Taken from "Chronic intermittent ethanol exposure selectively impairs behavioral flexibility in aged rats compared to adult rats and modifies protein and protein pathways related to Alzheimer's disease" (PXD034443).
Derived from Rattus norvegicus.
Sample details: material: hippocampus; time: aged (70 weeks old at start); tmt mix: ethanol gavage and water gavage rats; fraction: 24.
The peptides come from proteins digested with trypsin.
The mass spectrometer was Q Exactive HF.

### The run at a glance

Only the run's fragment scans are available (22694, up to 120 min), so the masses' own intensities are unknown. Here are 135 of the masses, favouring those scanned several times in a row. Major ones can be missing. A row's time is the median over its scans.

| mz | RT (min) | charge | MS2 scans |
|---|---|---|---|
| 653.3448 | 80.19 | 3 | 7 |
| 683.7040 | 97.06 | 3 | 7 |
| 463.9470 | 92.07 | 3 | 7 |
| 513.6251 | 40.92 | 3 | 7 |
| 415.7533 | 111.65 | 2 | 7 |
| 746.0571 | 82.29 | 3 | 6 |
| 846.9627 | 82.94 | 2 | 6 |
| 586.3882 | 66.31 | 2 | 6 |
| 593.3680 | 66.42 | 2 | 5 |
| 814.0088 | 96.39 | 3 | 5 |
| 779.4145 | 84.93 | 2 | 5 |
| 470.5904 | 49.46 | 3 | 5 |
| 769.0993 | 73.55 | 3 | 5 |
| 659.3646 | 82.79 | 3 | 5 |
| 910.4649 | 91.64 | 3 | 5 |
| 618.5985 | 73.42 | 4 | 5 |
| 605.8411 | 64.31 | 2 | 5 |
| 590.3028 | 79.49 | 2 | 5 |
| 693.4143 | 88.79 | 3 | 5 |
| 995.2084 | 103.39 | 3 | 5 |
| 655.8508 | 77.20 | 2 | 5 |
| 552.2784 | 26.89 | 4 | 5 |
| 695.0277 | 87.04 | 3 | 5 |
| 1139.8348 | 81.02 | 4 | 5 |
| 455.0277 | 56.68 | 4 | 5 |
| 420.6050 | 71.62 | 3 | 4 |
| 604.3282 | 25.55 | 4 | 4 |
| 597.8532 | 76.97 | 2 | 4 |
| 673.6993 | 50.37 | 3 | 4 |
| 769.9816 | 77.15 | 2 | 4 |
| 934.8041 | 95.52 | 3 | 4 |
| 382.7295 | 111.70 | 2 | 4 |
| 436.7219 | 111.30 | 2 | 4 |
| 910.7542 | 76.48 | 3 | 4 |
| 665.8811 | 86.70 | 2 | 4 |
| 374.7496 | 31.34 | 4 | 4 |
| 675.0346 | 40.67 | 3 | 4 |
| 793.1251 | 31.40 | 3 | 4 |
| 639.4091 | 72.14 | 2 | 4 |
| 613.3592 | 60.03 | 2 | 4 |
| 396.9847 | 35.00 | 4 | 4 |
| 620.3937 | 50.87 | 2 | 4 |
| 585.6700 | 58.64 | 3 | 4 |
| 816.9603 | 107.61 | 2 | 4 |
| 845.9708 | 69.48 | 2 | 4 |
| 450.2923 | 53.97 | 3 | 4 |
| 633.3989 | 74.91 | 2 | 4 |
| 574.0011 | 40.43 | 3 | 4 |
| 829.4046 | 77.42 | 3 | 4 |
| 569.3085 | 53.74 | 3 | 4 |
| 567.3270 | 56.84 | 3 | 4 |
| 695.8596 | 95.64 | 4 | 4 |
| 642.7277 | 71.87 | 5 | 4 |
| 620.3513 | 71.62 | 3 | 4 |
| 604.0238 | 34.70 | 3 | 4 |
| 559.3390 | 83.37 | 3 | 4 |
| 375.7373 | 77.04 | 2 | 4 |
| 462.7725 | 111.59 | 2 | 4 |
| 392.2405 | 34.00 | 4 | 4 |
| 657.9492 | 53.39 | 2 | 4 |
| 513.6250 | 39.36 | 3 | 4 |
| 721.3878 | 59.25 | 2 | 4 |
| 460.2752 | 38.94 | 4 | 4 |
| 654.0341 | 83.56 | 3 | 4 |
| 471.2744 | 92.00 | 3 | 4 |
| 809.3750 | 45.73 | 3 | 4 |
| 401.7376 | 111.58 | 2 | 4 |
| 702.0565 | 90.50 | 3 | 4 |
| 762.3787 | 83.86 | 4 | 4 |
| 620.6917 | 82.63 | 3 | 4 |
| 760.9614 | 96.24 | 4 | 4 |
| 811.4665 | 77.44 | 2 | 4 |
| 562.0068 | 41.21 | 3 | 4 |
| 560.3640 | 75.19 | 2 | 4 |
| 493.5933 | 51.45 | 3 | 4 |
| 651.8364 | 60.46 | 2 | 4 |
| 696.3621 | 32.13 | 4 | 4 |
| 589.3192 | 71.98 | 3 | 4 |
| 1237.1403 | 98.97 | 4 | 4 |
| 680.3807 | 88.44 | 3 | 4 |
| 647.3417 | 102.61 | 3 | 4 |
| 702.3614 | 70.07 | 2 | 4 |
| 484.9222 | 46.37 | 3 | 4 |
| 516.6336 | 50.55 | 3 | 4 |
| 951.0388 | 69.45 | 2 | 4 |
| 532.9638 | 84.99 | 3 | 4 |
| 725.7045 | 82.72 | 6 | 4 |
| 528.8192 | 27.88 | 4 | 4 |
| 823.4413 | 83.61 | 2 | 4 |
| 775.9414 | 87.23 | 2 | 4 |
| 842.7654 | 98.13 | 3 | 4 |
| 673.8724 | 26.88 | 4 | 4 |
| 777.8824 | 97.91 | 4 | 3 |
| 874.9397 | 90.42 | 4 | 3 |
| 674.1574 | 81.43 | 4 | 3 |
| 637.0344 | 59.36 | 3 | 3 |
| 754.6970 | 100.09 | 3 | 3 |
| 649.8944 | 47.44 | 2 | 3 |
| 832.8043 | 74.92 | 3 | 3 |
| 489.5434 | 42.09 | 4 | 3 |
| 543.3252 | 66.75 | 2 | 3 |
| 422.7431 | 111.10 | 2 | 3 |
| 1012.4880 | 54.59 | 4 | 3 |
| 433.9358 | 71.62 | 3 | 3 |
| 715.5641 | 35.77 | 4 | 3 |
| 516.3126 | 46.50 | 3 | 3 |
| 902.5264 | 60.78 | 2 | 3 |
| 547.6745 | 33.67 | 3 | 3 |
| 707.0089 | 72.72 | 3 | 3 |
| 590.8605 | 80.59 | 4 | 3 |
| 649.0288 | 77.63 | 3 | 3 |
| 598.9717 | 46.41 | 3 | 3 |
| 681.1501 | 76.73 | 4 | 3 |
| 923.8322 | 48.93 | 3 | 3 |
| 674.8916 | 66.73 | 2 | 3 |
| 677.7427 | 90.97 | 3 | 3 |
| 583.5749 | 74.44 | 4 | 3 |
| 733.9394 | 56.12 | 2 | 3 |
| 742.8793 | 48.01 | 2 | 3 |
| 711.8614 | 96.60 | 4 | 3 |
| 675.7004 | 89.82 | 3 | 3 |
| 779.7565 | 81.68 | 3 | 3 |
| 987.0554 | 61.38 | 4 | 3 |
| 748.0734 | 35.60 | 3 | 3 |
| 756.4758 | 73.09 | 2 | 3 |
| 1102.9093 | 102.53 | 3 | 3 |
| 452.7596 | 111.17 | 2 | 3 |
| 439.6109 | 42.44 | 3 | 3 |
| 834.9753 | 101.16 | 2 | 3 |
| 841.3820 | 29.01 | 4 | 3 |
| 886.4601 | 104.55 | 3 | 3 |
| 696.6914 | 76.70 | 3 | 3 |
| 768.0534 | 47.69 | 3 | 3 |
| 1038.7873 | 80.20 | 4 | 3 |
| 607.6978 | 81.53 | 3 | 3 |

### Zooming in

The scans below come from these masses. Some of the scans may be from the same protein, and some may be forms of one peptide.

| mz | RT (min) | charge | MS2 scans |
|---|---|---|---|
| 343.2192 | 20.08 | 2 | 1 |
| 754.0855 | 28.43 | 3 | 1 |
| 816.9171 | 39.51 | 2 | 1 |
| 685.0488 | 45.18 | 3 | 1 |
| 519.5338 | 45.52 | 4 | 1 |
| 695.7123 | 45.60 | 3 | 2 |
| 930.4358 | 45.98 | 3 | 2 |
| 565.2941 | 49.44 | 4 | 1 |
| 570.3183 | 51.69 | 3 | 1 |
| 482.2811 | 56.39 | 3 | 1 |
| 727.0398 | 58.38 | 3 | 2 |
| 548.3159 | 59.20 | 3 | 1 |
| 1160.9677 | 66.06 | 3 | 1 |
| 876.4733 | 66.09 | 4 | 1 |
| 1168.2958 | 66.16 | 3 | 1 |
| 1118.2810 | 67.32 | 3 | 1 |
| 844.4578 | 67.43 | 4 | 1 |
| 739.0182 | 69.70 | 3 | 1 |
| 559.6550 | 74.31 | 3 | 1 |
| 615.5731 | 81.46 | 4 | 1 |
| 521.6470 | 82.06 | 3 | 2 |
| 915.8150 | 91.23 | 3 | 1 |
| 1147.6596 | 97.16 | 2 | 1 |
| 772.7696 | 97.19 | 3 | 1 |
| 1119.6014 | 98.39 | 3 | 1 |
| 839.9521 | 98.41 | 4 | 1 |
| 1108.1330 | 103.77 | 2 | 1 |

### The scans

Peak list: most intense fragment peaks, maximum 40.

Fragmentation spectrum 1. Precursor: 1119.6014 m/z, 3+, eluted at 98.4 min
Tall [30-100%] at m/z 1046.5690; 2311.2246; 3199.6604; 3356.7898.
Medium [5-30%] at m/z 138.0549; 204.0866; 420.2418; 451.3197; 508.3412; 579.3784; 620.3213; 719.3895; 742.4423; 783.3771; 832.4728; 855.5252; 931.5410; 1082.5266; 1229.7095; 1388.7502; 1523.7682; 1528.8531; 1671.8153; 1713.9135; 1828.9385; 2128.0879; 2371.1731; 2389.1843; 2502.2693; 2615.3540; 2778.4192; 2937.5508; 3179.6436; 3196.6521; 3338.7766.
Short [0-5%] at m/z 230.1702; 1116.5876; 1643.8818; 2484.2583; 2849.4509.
Assignments:
mz,ion
451.3197,y1
508.3412,y2
579.3784,y3
742.4423,y4
855.5252,y5
1229.7095,y9
1528.8531,y12
1643.8818,y13
2311.2246,y18
2937.5508,y24
420.2418,b1
620.3213,b3
719.3895,b4
832.4728,b5
931.5410,b6
1046.5690,b7
1388.7502,b9
1713.9135,b12
1828.9385,b13
2128.0879,b16
2389.1843,b19
2502.2693,b20
2615.3540,b21
2778.4192,b22
2849.4509,b23
2371.1731,b19-18
2484.2583,b20-18
3356.7898,precursor
Proposed peptides:
1. [+304.2071]-DAEVIVDWRPLDDALDSSSILYAGK[+304.2071]: 99%
Protein: TBC1 domain family, member 15 (Tbc1d15, F7EZ89)

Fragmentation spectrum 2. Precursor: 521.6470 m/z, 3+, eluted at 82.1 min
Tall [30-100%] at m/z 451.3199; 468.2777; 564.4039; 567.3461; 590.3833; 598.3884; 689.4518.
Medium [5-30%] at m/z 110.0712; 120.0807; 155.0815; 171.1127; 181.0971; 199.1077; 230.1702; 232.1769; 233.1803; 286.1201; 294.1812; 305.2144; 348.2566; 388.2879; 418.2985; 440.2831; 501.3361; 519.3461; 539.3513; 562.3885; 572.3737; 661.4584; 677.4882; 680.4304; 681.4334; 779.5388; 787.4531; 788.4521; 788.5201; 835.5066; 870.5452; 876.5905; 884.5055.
Assignments:
mz,ion
451.3199,y1
598.3884,y2
468.2777,b1
567.3461,b2
680.4304,b3
440.2831,a1
539.3513,a2
286.1201,int(PGM)
120.0807,imm(F)
305.2144,tag ion
Proposed peptides:
1. [+304.2071]-YVIPGMFK[+304.2071]: 99%
Protein: Cytoplasmic aconitate hydratase (Aco1, Q63270)

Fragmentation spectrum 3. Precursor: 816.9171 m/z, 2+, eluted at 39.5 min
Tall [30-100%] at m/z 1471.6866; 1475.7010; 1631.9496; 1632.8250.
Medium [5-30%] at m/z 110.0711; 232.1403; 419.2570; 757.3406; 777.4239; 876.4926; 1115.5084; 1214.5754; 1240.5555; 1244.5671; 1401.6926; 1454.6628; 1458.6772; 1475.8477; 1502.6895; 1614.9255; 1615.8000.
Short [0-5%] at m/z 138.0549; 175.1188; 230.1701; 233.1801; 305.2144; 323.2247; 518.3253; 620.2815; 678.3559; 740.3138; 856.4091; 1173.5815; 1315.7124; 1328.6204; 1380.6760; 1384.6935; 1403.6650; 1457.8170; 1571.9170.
Assignments:
mz,ion
175.1188,y1
232.1403,y2
620.2815,y5
757.3406,y6
856.4091,y7
1115.5084,y9
1214.5754,y10
419.2570,b1
518.3253,b2
678.3559,b3
777.4239,b4
876.4926,b5
1173.5815,b7
1401.6926,b9
740.3138,y6-17
1632.8250,precursor
110.0711,imm(H)
305.2144,tag ion
Proposed peptides:
1. [+304.2071]-NVC[+57.0215]VVHC[+57.0215]LDGR: 99%
Protein: Auxilin (Dnajc6, A0A8I6AMT9)

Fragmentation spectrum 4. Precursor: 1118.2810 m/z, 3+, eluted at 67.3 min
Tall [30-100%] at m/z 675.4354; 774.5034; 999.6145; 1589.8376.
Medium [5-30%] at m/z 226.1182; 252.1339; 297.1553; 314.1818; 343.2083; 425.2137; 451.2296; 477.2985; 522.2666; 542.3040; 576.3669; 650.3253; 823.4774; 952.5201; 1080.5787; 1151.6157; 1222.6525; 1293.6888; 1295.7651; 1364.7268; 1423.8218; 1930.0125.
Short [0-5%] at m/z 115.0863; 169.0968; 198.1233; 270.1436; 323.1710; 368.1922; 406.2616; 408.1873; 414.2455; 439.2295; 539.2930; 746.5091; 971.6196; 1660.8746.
Assignments:
mz,ion
343.2083,y3
414.2455,y4
542.3040,y5
823.4774,y8
952.5201,y9
1080.5787,y10
1151.6157,y11
1222.6525,y12
1293.6888,y13
1364.7268,y14
1589.8376,y16
1660.8746,y17
1930.0125,y20
406.2616,b1
477.2985,b2
576.3669,b3
675.4354,b4
774.5034,b5
999.6145,b7
1295.7651,b10
1423.8218,b11
746.5091,a5
971.6196,a7
169.0968,int(PA)
198.1233,int(PQ-28)
226.1182,int(PQ)
252.1339,int(PAT-18)
270.1436,int(PAT)
297.1553,int(PQA)
323.1710,int(PQP)
368.1922,int(AQPA)
425.2137,int(QPQA)
439.2295,int(PQAAA)
451.2296,int(PQPQ)
522.2666,int(PQPQA)
650.3253,int(PQPQAQ)
Proposed peptides:
1. [+304.2071]-TAVVVPQPQAQPATAPQAAAAQEPAIQAPAR: 99%
Protein: a variant or close relative of AP2-associated protein kinase 1 (Aak1, P0C1X8)

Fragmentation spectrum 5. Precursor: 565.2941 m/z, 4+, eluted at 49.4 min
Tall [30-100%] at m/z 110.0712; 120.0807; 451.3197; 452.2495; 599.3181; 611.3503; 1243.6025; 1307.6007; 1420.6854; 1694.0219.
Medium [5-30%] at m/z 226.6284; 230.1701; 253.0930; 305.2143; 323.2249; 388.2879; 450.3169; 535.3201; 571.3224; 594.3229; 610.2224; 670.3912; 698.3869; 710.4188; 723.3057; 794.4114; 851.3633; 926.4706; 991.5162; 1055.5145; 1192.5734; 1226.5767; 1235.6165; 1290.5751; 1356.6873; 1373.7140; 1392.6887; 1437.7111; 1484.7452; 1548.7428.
Assignments:
mz,ion
451.3197,y1
611.3503,y2
710.4188,y3
452.2495,b1
599.3181,b2
698.3869,b3
926.4706,b5
1055.5145,b6
1192.5734,b7
1307.6007,b8
1420.6854,b9
1548.7428,b10
594.3229,y2-17
535.3201,b2-64
794.4114,b4-18
991.5162,b6-64
1243.6025,b8-64
1290.5751,b8-17
1356.6873,b9-64
1484.7452,b10-64
571.3224,a2
670.3912,a3
1392.6887,a9
253.0930,int(HD)
110.0712,imm(H)
120.0807,imm(F)
305.2143,tag ion
Proposed peptides:
1. [+304.2071]-M[+15.9949]FVNNEHDLQVC[+57.0215]K[+304.2071]: 99%
Protein: AP2-associated protein kinase 1 (Aak1, P0C1X8)

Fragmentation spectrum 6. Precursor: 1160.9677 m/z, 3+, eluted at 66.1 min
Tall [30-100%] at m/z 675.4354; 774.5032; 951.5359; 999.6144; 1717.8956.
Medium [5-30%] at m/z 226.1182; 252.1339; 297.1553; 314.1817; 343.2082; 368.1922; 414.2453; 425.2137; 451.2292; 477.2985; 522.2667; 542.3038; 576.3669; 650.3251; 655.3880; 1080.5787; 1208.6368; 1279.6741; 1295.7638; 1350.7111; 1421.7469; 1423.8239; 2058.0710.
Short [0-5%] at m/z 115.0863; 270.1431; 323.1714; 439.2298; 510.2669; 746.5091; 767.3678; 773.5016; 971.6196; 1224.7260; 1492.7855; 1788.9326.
Assignments:
mz,ion
343.2082,y3
414.2453,y4
542.3038,y5
655.3880,y6
951.5359,y9
1080.5787,y10
1208.6368,y11
1279.6741,y12
1350.7111,y13
1421.7469,y14
1492.7855,y15
1717.8956,y17
1788.9326,y18
2058.0710,y21
477.2985,b2
576.3669,b3
675.4354,b4
774.5032,b5
999.6144,b7
1224.7260,b9
1295.7638,b10
1423.8239,b11
746.5091,a5
971.6196,a7
226.1182,int(PQ)
252.1339,int(PAT-18)
270.1431,int(PAT)
297.1553,int(PQA)
323.1714,int(PQP)
368.1922,int(AQPA)
425.2137,int(QPQA)
439.2298,int(PQAAA)
451.2292,int(PQPQ)
510.2669,int(PQAAAA)
522.2667,int(PQPQA)
650.3251,int(PQPQAQ)
Proposed peptides:
1. [+304.2071]-TAVVVPQPQAQPATAPQAAAAQEPAQIQAPAR: 99%
Protein: a variant or close relative of AP2-associated protein kinase 1 (Aak1, P0C1X8)

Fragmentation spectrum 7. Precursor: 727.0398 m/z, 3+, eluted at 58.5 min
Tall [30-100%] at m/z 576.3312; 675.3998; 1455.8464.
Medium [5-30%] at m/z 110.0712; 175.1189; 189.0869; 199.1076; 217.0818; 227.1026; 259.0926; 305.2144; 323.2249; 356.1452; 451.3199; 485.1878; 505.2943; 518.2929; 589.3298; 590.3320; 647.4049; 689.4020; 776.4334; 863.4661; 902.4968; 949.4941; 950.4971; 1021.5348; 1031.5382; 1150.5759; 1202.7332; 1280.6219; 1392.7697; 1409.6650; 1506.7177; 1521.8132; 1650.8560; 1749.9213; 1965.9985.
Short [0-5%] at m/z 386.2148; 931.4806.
Assignments:
mz,ion
175.1189,y1
518.2929,y4
589.3298,y5
949.4941,y9
505.2943,b2
576.3312,b3
675.3998,b4
931.4806,y9-18
647.4049,a4
356.1452,int(PEE)
485.1878,int(PEEE)
305.2144,tag ion
Proposed peptides:
1. [+304.2071]-AEAVPEEEASSSVATLER: 90%
Protein: Neurabin-2 (Ppp1r9b, O35274)

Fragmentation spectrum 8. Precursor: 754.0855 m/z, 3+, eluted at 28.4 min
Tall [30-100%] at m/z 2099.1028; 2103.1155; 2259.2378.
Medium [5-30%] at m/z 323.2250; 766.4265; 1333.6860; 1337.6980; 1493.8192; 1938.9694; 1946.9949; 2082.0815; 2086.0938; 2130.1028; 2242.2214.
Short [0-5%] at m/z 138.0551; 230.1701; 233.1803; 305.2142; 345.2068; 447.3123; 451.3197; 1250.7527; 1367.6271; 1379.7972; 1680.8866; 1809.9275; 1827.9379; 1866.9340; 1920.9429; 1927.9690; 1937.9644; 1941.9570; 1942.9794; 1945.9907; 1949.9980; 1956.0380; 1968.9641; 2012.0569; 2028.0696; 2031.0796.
Assignments:
mz,ion
451.3197,y1
766.4265,y4
1367.6271,y9
447.3123,b2^2
1250.7527,b5
1379.7972,b6
1680.8866,b9
1809.9275,b10
305.2142,tag ion
Proposed peptides:
1. [+304.2071]-K[+304.2071]RPMEEDGEEK[+304.2071]: 85%
Protein: Interleukin enhancer-binding factor 3 (Ilf3, Q9JIL3)

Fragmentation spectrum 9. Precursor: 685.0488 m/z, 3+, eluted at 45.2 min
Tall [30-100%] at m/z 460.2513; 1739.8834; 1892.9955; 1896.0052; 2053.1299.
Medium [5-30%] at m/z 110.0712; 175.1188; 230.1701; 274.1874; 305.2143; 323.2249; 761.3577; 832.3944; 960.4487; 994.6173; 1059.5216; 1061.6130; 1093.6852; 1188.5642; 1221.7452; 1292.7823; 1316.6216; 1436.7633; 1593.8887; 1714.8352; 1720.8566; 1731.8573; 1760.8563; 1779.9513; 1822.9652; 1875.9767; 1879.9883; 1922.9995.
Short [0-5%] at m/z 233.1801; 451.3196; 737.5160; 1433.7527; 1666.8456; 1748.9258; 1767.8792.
Assignments:
mz,ion
175.1188,y1
274.1874,y2
460.2513,y4
761.3577,y6
832.3944,y7
960.4487,y8
1059.5216,y9
1188.5642,y10
1316.6216,y11
737.5160,b1
994.6173,b3
1093.6852,b4
1221.7452,b5
1292.7823,b6
1593.8887,b8
1779.9513,b10
2053.1299,precursor
305.2143,tag ion
Proposed peptides:
1. [+304.2071]-K[+304.2071]QEVQAWDGEVR: 99%
Protein: Ubiquitin carboxyl-terminal hydrolase (Usp5, A6ILL7)

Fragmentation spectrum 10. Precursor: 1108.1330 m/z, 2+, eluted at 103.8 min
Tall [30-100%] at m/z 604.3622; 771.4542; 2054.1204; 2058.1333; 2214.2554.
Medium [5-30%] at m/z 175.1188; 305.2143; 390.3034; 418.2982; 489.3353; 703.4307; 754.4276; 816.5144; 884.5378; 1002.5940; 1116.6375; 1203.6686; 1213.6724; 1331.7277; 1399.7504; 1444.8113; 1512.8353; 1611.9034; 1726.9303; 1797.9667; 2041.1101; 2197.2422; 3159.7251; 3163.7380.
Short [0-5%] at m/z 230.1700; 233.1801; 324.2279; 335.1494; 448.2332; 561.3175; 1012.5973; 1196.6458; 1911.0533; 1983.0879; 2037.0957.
Assignments:
mz,ion
175.1188,y1
335.1494,y2
448.2332,y3
561.3175,y4
771.4542,y6
884.5378,y7
1012.5973,y8
1213.6724,y10
1399.7504,y11
1512.8353,y12
1611.9034,y13
1726.9303,y14
1797.9667,y15
418.2982,b1
489.3353,b2
604.3622,b3
703.4307,b4
816.5144,b5
1002.5940,b6
1116.6375,b7
1203.6686,b8
1331.7277,b9
1444.8113,b10
754.4276,y6-17
1196.6458,y10-17
390.3034,a1
324.2279,int(IPL)
305.2143,tag ion
Proposed peptides:
1. [+304.2071]-LADVLWNSQIPLLIC[+57.0215]R: 99%
Protein: NEDD8-activating enzyme E1 regulatory subunit (Nae1, A1L122)

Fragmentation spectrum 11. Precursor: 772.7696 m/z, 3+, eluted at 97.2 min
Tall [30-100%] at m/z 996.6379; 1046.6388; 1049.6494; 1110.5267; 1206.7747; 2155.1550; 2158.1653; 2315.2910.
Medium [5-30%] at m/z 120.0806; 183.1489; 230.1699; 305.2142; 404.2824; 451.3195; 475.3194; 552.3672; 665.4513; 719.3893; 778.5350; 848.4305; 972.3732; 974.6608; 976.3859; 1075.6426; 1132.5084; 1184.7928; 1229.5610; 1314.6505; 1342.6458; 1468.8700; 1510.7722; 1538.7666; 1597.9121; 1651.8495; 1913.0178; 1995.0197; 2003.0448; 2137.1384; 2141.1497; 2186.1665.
Assignments:
mz,ion
451.3195,y1
552.3672,y2
665.4513,y3
778.5350,y4
974.6608,y6
1184.7928,y8
1468.8700,y10
1597.9121,y11
1913.0178,y14
404.2824,b1
475.3194,b2
719.3893,b4
848.4305,b5
1132.5084,b7
1229.5610,b8
1342.6458,b9
1538.7666,b11
1651.8495,b12
1314.6505,a9
1510.7722,a11
120.0806,imm(F)
305.2142,tag ion
Proposed peptides:
1. [+304.2071]-VAEDEFDPIPVLITK[+304.2071], carrying a sodium ion in place of a proton (+21.982 Da) at an undetermined site: 90%
Protein: AP2-associated protein kinase 1 (Aak1, P0C1X8)

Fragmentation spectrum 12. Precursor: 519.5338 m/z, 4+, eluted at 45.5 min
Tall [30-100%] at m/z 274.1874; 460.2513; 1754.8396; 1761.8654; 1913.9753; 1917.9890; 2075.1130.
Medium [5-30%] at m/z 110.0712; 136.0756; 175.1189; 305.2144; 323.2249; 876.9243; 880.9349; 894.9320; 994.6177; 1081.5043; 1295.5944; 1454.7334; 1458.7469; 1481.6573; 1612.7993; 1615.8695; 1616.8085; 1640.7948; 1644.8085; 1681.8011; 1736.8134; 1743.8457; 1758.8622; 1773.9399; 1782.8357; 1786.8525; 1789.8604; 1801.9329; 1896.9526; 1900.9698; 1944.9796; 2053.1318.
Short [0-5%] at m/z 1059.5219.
Assignments:
mz,ion
175.1189,y1
274.1874,y2
460.2513,y4
1059.5219,y9
1615.8695,b8
1801.9329,b10
1773.9399,a10
2075.1130,precursor
305.2144,tag ion
Proposed peptides:
1. [+304.2071]-K[+304.2071]QEVQAWDGEVR + a sodium ion in place of a proton (+21.982 Da) (site open): 40%
Protein: Ubiquitin carboxyl-terminal hydrolase (Usp5, A6ILL7), if the peptide is right

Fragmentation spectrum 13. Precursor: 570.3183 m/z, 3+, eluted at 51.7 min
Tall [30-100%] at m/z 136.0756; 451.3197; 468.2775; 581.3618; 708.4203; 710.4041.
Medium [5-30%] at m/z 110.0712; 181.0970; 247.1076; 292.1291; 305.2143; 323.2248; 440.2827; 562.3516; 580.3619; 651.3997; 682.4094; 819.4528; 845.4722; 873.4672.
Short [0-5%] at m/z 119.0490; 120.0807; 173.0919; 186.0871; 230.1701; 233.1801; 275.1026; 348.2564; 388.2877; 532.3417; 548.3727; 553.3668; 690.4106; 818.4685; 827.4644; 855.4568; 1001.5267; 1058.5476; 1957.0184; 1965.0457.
Assignments:
mz,ion
451.3197,y1
580.3619,y2
651.3997,y3
708.4203,y4
468.2775,b1
581.3618,b2
710.4041,b3
873.4672,b4
1001.5267,b5
1058.5476,b6
562.3516,y2-18
690.4106,y4-18
818.4685,y5-18
819.4528,y5-17
855.4568,b4-18
440.2827,a1
553.3668,a2
682.4094,a3
845.4722,a4
186.0871,int(QG)
292.1291,int(YQ)
136.0756,imm(Y)
305.2143,tag ion
Proposed peptides:
1. [+304.2071]-YIEYQGAEK[+304.2071]: 99%
Protein: Solute carrier family 12 member 4 (Slc12a4, Q63632)

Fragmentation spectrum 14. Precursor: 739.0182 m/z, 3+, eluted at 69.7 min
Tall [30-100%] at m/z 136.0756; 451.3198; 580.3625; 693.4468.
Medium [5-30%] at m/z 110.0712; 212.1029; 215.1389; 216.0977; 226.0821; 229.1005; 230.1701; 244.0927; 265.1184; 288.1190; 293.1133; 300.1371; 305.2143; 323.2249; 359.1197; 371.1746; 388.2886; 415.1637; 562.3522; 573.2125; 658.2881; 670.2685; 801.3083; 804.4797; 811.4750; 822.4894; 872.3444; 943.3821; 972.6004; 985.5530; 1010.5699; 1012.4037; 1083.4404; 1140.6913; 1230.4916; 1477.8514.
Assignments:
mz,ion
451.3198,y1
580.3625,y2
693.4468,y3
822.4894,y4
985.5530,y5
244.0927,b2
359.1197,b3
573.2125,b5
670.2685,b6
801.3083,b7
872.3444,b8
943.3821,b9
1230.4916,b12
562.3522,y2-18
804.4797,y4-18
226.0821,b2-18
1012.4037,b10-18
1083.4404,b11-18
216.0977,a2
229.1005,int(PM)
265.1184,int(EY-28)
288.1190,int(SAE)
293.1133,int(EY)
300.1371,int(PMA)
371.1746,int(PMAA)
415.1637,int(DPMA)
136.0756,imm(Y)
305.2143,tag ion
Proposed peptides:
1. NEDVDPMAASAEYELEK[+304.2071]: 99%
Protein: Neurabin-2 (Ppp1r9b, O35274)

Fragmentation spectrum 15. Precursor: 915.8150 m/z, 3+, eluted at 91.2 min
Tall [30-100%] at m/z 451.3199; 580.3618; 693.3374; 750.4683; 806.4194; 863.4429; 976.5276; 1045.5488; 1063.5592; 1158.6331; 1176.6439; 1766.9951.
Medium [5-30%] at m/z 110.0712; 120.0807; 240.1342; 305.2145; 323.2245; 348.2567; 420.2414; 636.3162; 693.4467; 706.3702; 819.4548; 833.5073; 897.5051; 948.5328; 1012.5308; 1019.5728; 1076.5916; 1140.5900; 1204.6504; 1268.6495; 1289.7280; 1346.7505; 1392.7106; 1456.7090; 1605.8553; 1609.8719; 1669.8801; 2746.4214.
Assignments:
mz,ion
451.3199,y1
580.3618,y2
693.4467,y3
750.4683,y4
897.5051,y5
1012.5308,y6
1140.5900,y8
1268.6495,y10
1456.7090,y12
420.2414,b1
636.3162,b3
693.3374,b4
806.4194,b5
863.4429,b6
976.5276,b7
1063.5592,b8
1176.6439,b9
1289.7280,b10
1346.7505,b11
1605.8553,b14
833.5073,y5-64
1019.5728,y7-64
1076.5916,y8-64
1204.6504,y10-64
1392.7106,y12-64
1045.5488,b8-18
1158.6331,b9-18
948.5328,a7
305.2145,tag ion
Proposed peptides:
1. [+304.2071]-DSEGLGISIIGMGAGADM[+15.9949]GLEK[+304.2071]: 99%
Protein: Neurabin-2 (Ppp1r9b, O35274)

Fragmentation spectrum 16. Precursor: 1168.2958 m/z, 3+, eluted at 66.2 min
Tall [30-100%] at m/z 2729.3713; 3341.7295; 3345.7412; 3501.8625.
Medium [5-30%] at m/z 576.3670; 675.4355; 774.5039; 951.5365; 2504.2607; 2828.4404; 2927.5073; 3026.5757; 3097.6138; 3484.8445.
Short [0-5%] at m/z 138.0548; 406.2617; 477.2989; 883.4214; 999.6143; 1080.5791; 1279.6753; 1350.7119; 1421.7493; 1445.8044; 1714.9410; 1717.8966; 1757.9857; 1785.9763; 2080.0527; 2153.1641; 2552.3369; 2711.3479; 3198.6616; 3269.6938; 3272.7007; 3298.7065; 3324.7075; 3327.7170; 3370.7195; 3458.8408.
Assignments: none
Proposed peptides: no peptide assigned

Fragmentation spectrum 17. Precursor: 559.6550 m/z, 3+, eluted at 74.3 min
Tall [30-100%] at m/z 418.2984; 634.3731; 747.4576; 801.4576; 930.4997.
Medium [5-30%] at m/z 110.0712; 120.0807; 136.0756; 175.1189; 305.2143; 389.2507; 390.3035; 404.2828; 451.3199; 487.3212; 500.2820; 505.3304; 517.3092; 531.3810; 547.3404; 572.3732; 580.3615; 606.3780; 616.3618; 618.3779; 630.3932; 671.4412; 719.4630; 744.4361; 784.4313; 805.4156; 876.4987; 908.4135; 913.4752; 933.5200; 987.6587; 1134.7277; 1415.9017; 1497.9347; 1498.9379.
Assignments:
mz,ion
175.1189,y1
389.2507,y3
517.3092,y4
630.3932,y5
744.4361,y6
801.4576,y7
930.4997,y8
418.2984,b1
505.3304,b2
634.3731,b3
747.4576,b4
876.4987,b5
933.5200,b6
500.2820,y4-17
784.4313,y7-17
913.4752,y8-17
487.3212,b2-18
616.3618,b3-18
390.3035,a1
606.3780,a3
719.4630,a4
305.2143,tag ion
Proposed peptides:
1. [+304.2071]-ISELEGNLQTLR: 99%
Protein: Neurabin-2 (Ppp1r9b, O35274)

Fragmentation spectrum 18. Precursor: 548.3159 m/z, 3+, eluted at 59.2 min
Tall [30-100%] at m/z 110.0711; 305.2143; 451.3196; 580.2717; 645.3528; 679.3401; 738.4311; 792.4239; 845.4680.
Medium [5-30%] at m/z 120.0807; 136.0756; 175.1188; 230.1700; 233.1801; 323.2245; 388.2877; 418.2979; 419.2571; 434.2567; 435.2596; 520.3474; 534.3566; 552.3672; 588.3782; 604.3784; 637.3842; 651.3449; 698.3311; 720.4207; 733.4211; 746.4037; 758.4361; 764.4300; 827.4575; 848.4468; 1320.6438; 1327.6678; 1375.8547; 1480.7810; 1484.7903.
Assignments:
mz,ion
451.3196,y1
552.3672,y2
738.4311,y4
580.2717,b2
679.3401,b3
792.4239,b4
534.3566,y2-18
720.4207,y4-18
651.3449,a3
764.4300,a4
305.2143,tag ion
Proposed peptides:
1. [+304.2071]-C[+57.0215]DVLIGETK[+304.2071]: 99%
Protein: Auxilin (Dnajc6, A0A8I6AMT9)

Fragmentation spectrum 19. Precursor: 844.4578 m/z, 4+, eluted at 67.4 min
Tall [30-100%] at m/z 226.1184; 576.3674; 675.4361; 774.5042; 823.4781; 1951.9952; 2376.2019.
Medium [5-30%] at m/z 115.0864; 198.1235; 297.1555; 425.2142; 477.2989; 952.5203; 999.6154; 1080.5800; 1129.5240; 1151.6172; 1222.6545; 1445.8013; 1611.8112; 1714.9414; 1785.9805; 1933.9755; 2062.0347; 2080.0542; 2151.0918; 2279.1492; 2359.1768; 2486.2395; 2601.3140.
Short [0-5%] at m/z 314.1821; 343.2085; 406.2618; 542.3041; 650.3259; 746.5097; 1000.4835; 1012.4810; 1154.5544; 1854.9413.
Assignments: none
Proposed peptides: unassigned

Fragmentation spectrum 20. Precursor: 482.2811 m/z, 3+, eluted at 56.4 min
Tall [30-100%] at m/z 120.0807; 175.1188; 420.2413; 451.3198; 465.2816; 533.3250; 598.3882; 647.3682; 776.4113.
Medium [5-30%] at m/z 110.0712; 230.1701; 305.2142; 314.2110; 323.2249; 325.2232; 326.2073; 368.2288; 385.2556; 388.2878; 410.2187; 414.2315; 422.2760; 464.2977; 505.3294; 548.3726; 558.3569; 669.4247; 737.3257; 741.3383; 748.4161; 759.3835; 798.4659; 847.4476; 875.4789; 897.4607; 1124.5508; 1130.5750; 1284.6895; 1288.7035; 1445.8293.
Assignments:
mz,ion
451.3198,y1
598.3882,y2
669.4247,y3
798.4659,y4
420.2413,b1
533.3250,b2
647.3682,b3
776.4113,b4
847.4476,b5
759.3835,b4-17
505.3294,a2
748.4161,a4
120.0807,imm(F)
305.2142,tag ion
Proposed peptides:
1. [+304.2071]-DINEAFK[+304.2071]: 99%
Protein: Transcription factor 4 (Tcf4, A6IXY6) (or a close relative)

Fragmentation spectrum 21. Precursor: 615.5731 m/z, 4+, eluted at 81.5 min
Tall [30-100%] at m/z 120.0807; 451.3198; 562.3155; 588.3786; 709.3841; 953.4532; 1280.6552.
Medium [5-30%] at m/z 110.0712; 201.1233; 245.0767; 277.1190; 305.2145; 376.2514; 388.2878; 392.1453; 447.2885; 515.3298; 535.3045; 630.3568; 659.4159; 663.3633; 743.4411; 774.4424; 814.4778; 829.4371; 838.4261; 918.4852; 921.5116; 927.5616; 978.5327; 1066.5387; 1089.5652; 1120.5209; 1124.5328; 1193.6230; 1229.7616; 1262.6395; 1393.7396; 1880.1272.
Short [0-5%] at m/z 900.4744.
Assignments:
mz,ion
451.3198,y1
588.3786,y2
659.4159,y3
774.4424,y4
921.5116,y5
978.5327,y6
1193.6230,y8
1280.6552,y9
1393.7396,y10
376.2514,b1
447.2885,b2
562.3155,b3
709.3841,b4
838.4261,b5
953.4532,b6
1066.5387,b7
1089.5652,y7-17
1262.6395,y9-18
201.1233,int(LS)
245.0767,int(ED)
277.1190,int(FE)
392.1453,int(DFE)
110.0712,imm(H)
120.0807,imm(F)
305.2145,tag ion
Proposed peptides:
1. [+304.2071]-AADFEDLLSSQGFN[+0.9840]AHK[+304.2071]: 99%
Protein: Auxilin (Dnajc6, A0A8I6AMT9)

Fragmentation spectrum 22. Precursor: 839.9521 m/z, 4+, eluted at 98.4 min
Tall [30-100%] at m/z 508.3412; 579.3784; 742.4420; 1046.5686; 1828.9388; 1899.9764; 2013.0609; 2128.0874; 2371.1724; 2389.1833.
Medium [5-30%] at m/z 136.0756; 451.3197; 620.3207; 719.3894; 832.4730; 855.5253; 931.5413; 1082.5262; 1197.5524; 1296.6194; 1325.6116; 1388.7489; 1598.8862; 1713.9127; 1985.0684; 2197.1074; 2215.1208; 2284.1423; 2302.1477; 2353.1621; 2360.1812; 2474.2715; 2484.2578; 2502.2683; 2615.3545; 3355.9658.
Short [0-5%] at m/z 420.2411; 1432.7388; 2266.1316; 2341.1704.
The same neutral mass as scan 1, in a different charge state and at about the same time. Recurring here: that scan's b19, b20, b21, y1, y2, y3, y4 and y5.
Assignments:
mz,ion
451.3197,y1
508.3412,y2
579.3784,y3
742.4420,y4
855.5253,y5
420.2411,b1
620.3207,b3
719.3894,b4
832.4730,b5
931.5413,b6
1046.5686,b7
1388.7489,b9
1598.8862,b11
1713.9127,b12
1828.9388,b13
1899.9764,b14
2013.0609,b15
2128.0874,b16
2215.1208,b17
2302.1477,b18
2389.1833,b19
2502.2683,b20
2615.3545,b21
2197.1074,b17-18
2284.1423,b18-18
2371.1724,b19-18
2484.2578,b20-18
1985.0684,a15
2474.2715,a20
136.0756,imm(Y)
Proposed peptides:
1. [+304.2071]-DAEVIVDWRPLDDALDSSSILYAGK[+304.2071]: 99%
Protein: TBC1 domain family, member 15 (Tbc1d15, F7EZ89)

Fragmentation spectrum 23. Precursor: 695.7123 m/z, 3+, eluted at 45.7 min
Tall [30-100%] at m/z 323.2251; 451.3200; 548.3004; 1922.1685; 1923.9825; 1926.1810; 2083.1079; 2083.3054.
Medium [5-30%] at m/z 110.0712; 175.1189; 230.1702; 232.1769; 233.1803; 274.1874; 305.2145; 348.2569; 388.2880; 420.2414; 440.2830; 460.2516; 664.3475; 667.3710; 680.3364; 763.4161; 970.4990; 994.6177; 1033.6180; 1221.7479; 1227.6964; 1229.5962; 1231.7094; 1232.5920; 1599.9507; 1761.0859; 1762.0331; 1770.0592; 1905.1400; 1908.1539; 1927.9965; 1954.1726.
Assignments:
mz,ion
175.1189,y1
274.1874,y2
460.2516,y4
994.6177,b3
1221.7479,b5
305.2145,tag ion
Proposed peptides:
1. [+304.2071]-K[+304.2071]QEVQAW[+31.9898]DGEVR: 40%
Protein: Ubiquitin carboxyl-terminal hydrolase (Usp5, A6ILL7), if the peptide is right

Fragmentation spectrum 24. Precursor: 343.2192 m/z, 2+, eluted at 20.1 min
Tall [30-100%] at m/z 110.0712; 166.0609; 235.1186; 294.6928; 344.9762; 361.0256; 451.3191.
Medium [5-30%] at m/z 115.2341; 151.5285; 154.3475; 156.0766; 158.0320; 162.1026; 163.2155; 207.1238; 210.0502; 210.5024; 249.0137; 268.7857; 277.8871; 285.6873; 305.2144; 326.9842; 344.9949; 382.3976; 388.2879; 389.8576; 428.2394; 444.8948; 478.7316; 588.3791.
Assignments: none
Proposed peptides: unassigned

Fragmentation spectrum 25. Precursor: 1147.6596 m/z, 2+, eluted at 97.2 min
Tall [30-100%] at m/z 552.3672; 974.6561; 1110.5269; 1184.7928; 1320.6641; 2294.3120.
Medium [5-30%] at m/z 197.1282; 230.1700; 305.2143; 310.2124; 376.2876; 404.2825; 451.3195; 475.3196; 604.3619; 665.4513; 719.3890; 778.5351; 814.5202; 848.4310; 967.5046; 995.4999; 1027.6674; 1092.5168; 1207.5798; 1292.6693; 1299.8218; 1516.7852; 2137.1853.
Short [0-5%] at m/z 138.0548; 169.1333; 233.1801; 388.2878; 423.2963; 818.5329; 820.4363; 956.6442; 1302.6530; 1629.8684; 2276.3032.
Compared with scan 11, the neutral mass is about 21.98 Da lighter. Recurring here: that scan's b4, b5, y1, y2, y3, y4, y6 and y8. Moved by the same mass: that scan's b7 to 1110.5269, b8 to 1207.5798, b9 to 1320.6641, b11 to 1516.7852, b12 to 1629.8684.
Assignments:
mz,ion
451.3195,y1
552.3672,y2
665.4513,y3
778.5351,y4
974.6561,y6
1184.7928,y8
1299.8218,y9
404.2825,b1
475.3196,b2
604.3619,b3
719.3890,b4
848.4310,b5
995.4999,b6
1110.5269,b7
1207.5798,b8
1320.6641,b9
1516.7852,b11
1629.8684,b12
956.6442,y6-18
1092.5168,b7-18
1302.6530,b9-18
376.2876,a1
820.4363,a5
967.5046,a6
1292.6693,a9
2294.3120,precursor
169.1333,int(PV-28)
197.1282,int(PV)
310.2124,int(IPV)
423.2963,int(IPVL)
305.2143,tag ion
Proposed peptides:
1. [+304.2071]-VAEDEFDPIPVLITK[+304.2071]: 99%
Protein: AP2-associated protein kinase 1 (Aak1, P0C1X8)

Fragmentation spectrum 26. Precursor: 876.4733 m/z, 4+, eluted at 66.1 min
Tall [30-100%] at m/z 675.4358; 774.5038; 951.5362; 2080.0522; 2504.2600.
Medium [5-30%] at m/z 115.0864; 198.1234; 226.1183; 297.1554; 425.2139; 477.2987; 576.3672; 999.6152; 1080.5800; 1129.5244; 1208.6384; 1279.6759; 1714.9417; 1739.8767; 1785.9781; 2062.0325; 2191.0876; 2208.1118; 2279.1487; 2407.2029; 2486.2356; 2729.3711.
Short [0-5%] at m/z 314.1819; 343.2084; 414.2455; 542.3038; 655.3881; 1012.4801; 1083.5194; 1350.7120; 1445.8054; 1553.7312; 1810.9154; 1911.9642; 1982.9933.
Assignments: none
Proposed peptides: no confident match

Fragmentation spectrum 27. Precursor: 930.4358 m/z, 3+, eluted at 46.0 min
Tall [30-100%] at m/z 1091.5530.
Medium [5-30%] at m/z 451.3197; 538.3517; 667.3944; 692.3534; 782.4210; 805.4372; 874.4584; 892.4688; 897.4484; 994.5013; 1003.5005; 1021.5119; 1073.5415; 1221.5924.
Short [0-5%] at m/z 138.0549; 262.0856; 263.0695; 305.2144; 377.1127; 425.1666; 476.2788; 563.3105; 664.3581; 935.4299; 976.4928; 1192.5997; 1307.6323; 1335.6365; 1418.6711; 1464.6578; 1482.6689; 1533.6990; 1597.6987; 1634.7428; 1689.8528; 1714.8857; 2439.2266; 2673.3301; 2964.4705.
Assignments:
mz,ion
451.3197,y1
538.3517,y2
667.3944,y3
782.4210,y4
897.4484,y5
994.5013,y6
1091.5530,y7
1192.5997,y8
1307.6323,y9
476.2788,b2
563.3105,b3
692.3534,b4
805.4372,b5
892.4688,b6
1021.5119,b7
1221.5924,b9
1335.6365,b10
1482.6689,b11
1597.6987,b12
976.4928,y6-18
1073.5415,y7-18
874.4584,b6-18
1003.5005,b7-18
1418.6711,b11-64
1464.6578,b11-18
1533.6990,b12-64
1634.7428,b13-64
664.3581,a4
262.0856,int(NM[+15.9949])
263.0695,int(M[+15.9949]D)
377.1127,int(NM[+15.9949]D)
425.1666,int(PPDD)
305.2144,tag ion
Proposed peptides:
1. [+304.2071]-GNSELSEAENM[+15.9949]DTPPDDESK[+304.2071]: 99%
Protein: Interleukin enhancer-binding factor 3 (Ilf3, Q9JIL3)

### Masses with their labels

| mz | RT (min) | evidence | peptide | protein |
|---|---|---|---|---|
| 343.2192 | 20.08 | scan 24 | unlabelled | - |
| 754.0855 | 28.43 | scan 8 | [+304.2071]-K[+304.2071]RPMEEDGEEK[+304.2071] | Ilf3 |
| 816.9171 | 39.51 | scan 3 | [+304.2071]-NVC[+57.0215]VVHC[+57.0215]LDGR | Dnajc6 |
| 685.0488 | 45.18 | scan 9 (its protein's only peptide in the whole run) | [+304.2071]-K[+304.2071]QEVQAWDGEVR | Usp5 (rests on one peptide) |
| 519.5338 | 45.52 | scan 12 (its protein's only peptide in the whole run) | [+304.2071]-K[+304.2071]QEVQAWDGEVR, carrying a sodium ion in place of a proton (+21.982 Da) at an undetermined site (only a guess) | Usp5, if the peptide is right (rests on one peptide) |
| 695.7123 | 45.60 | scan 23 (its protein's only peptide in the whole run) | [+304.2071]-K[+304.2071]QEVQAW[+31.9898]DGEVR (only a guess) | Usp5, if the peptide is right (rests on one peptide) |
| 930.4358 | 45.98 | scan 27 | [+304.2071]-GNSELSEAENM[+15.9949]DTPPDDESK[+304.2071] | Ilf3 |
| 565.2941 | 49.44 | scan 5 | [+304.2071]-M[+15.9949]FVNNEHDLQVC[+57.0215]K[+304.2071] | Aak1 |
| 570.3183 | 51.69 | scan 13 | [+304.2071]-YIEYQGAEK[+304.2071] | Slc12a4 |
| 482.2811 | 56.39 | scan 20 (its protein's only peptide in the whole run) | [+304.2071]-DINEAFK[+304.2071] | Tcf4 (or a close relative) (rests on one peptide) |
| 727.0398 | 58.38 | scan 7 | [+304.2071]-AEAVPEEEASSSVATLER | Ppp1r9b |
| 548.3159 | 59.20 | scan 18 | [+304.2071]-C[+57.0215]DVLIGETK[+304.2071] | Dnajc6 |
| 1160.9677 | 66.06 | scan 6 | [+304.2071]-TAVVVPQPQAQPATAPQAAAAQEPAQIQAPAR | a variant or close relative of Aak1 |
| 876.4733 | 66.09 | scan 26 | unlabelled | - |
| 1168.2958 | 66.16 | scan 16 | unlabelled | - |
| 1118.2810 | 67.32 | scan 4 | [+304.2071]-TAVVVPQPQAQPATAPQAAAAQEPAIQAPAR | a variant or close relative of Aak1 |
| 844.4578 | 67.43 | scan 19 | unlabelled | - |
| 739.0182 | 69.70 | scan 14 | NEDVDPMAASAEYELEK[+304.2071] | Ppp1r9b |
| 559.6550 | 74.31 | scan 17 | [+304.2071]-ISELEGNLQTLR | Ppp1r9b |
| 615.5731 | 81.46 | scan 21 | [+304.2071]-AADFEDLLSSQGFN[+0.9840]AHK[+304.2071] | Dnajc6 |
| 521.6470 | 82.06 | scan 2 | [+304.2071]-YVIPGMFK[+304.2071] | Aco1 |
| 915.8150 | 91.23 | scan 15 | [+304.2071]-DSEGLGISIIGMGAGADM[+15.9949]GLEK[+304.2071] | Ppp1r9b |
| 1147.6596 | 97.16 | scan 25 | [+304.2071]-VAEDEFDPIPVLITK[+304.2071] | Aak1 |
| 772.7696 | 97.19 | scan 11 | [+304.2071]-VAEDEFDPIPVLITK[+304.2071] with a sodium ion in place of a proton (+21.982 Da) (unlocalised) | Aak1 |
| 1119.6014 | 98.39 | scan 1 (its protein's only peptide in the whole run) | [+304.2071]-DAEVIVDWRPLDDALDSSSILYAGK[+304.2071] | Tbc1d15 (rests on one peptide) |
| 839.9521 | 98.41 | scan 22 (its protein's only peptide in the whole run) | [+304.2071]-DAEVIVDWRPLDDALDSSSILYAGK[+304.2071] | Tbc1d15 (rests on one peptide) |
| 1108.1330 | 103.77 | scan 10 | [+304.2071]-LADVLWNSQIPLLIC[+57.0215]R | Nae1 |

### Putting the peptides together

- Scans 3, 18 and 21: 3 peptides of Auxilin (Dnajc6, A0A8I6AMT9). These scans cover residues 213-223, 310-318 and 834-850 of its 968 residues.
- Scans 4, 5, 6, 11 and 25: 4 peptides of AP2-associated protein kinase 1 (Aak1, P0C1X8) or of its close relatives.
- Scans 7, 14, 15 and 17: 4 peptides of Neurabin-2 (Ppp1r9b, O35274). These scans cover residues 347-364, 471-487, 502-523 and 801-812 of its 817 residues.
- Scans 8 and 27: 2 peptides of Interleukin enhancer-binding factor 3 (Ilf3, Q9JIL3). These scans cover residues 55-74 and 371-381 of its 897 residues.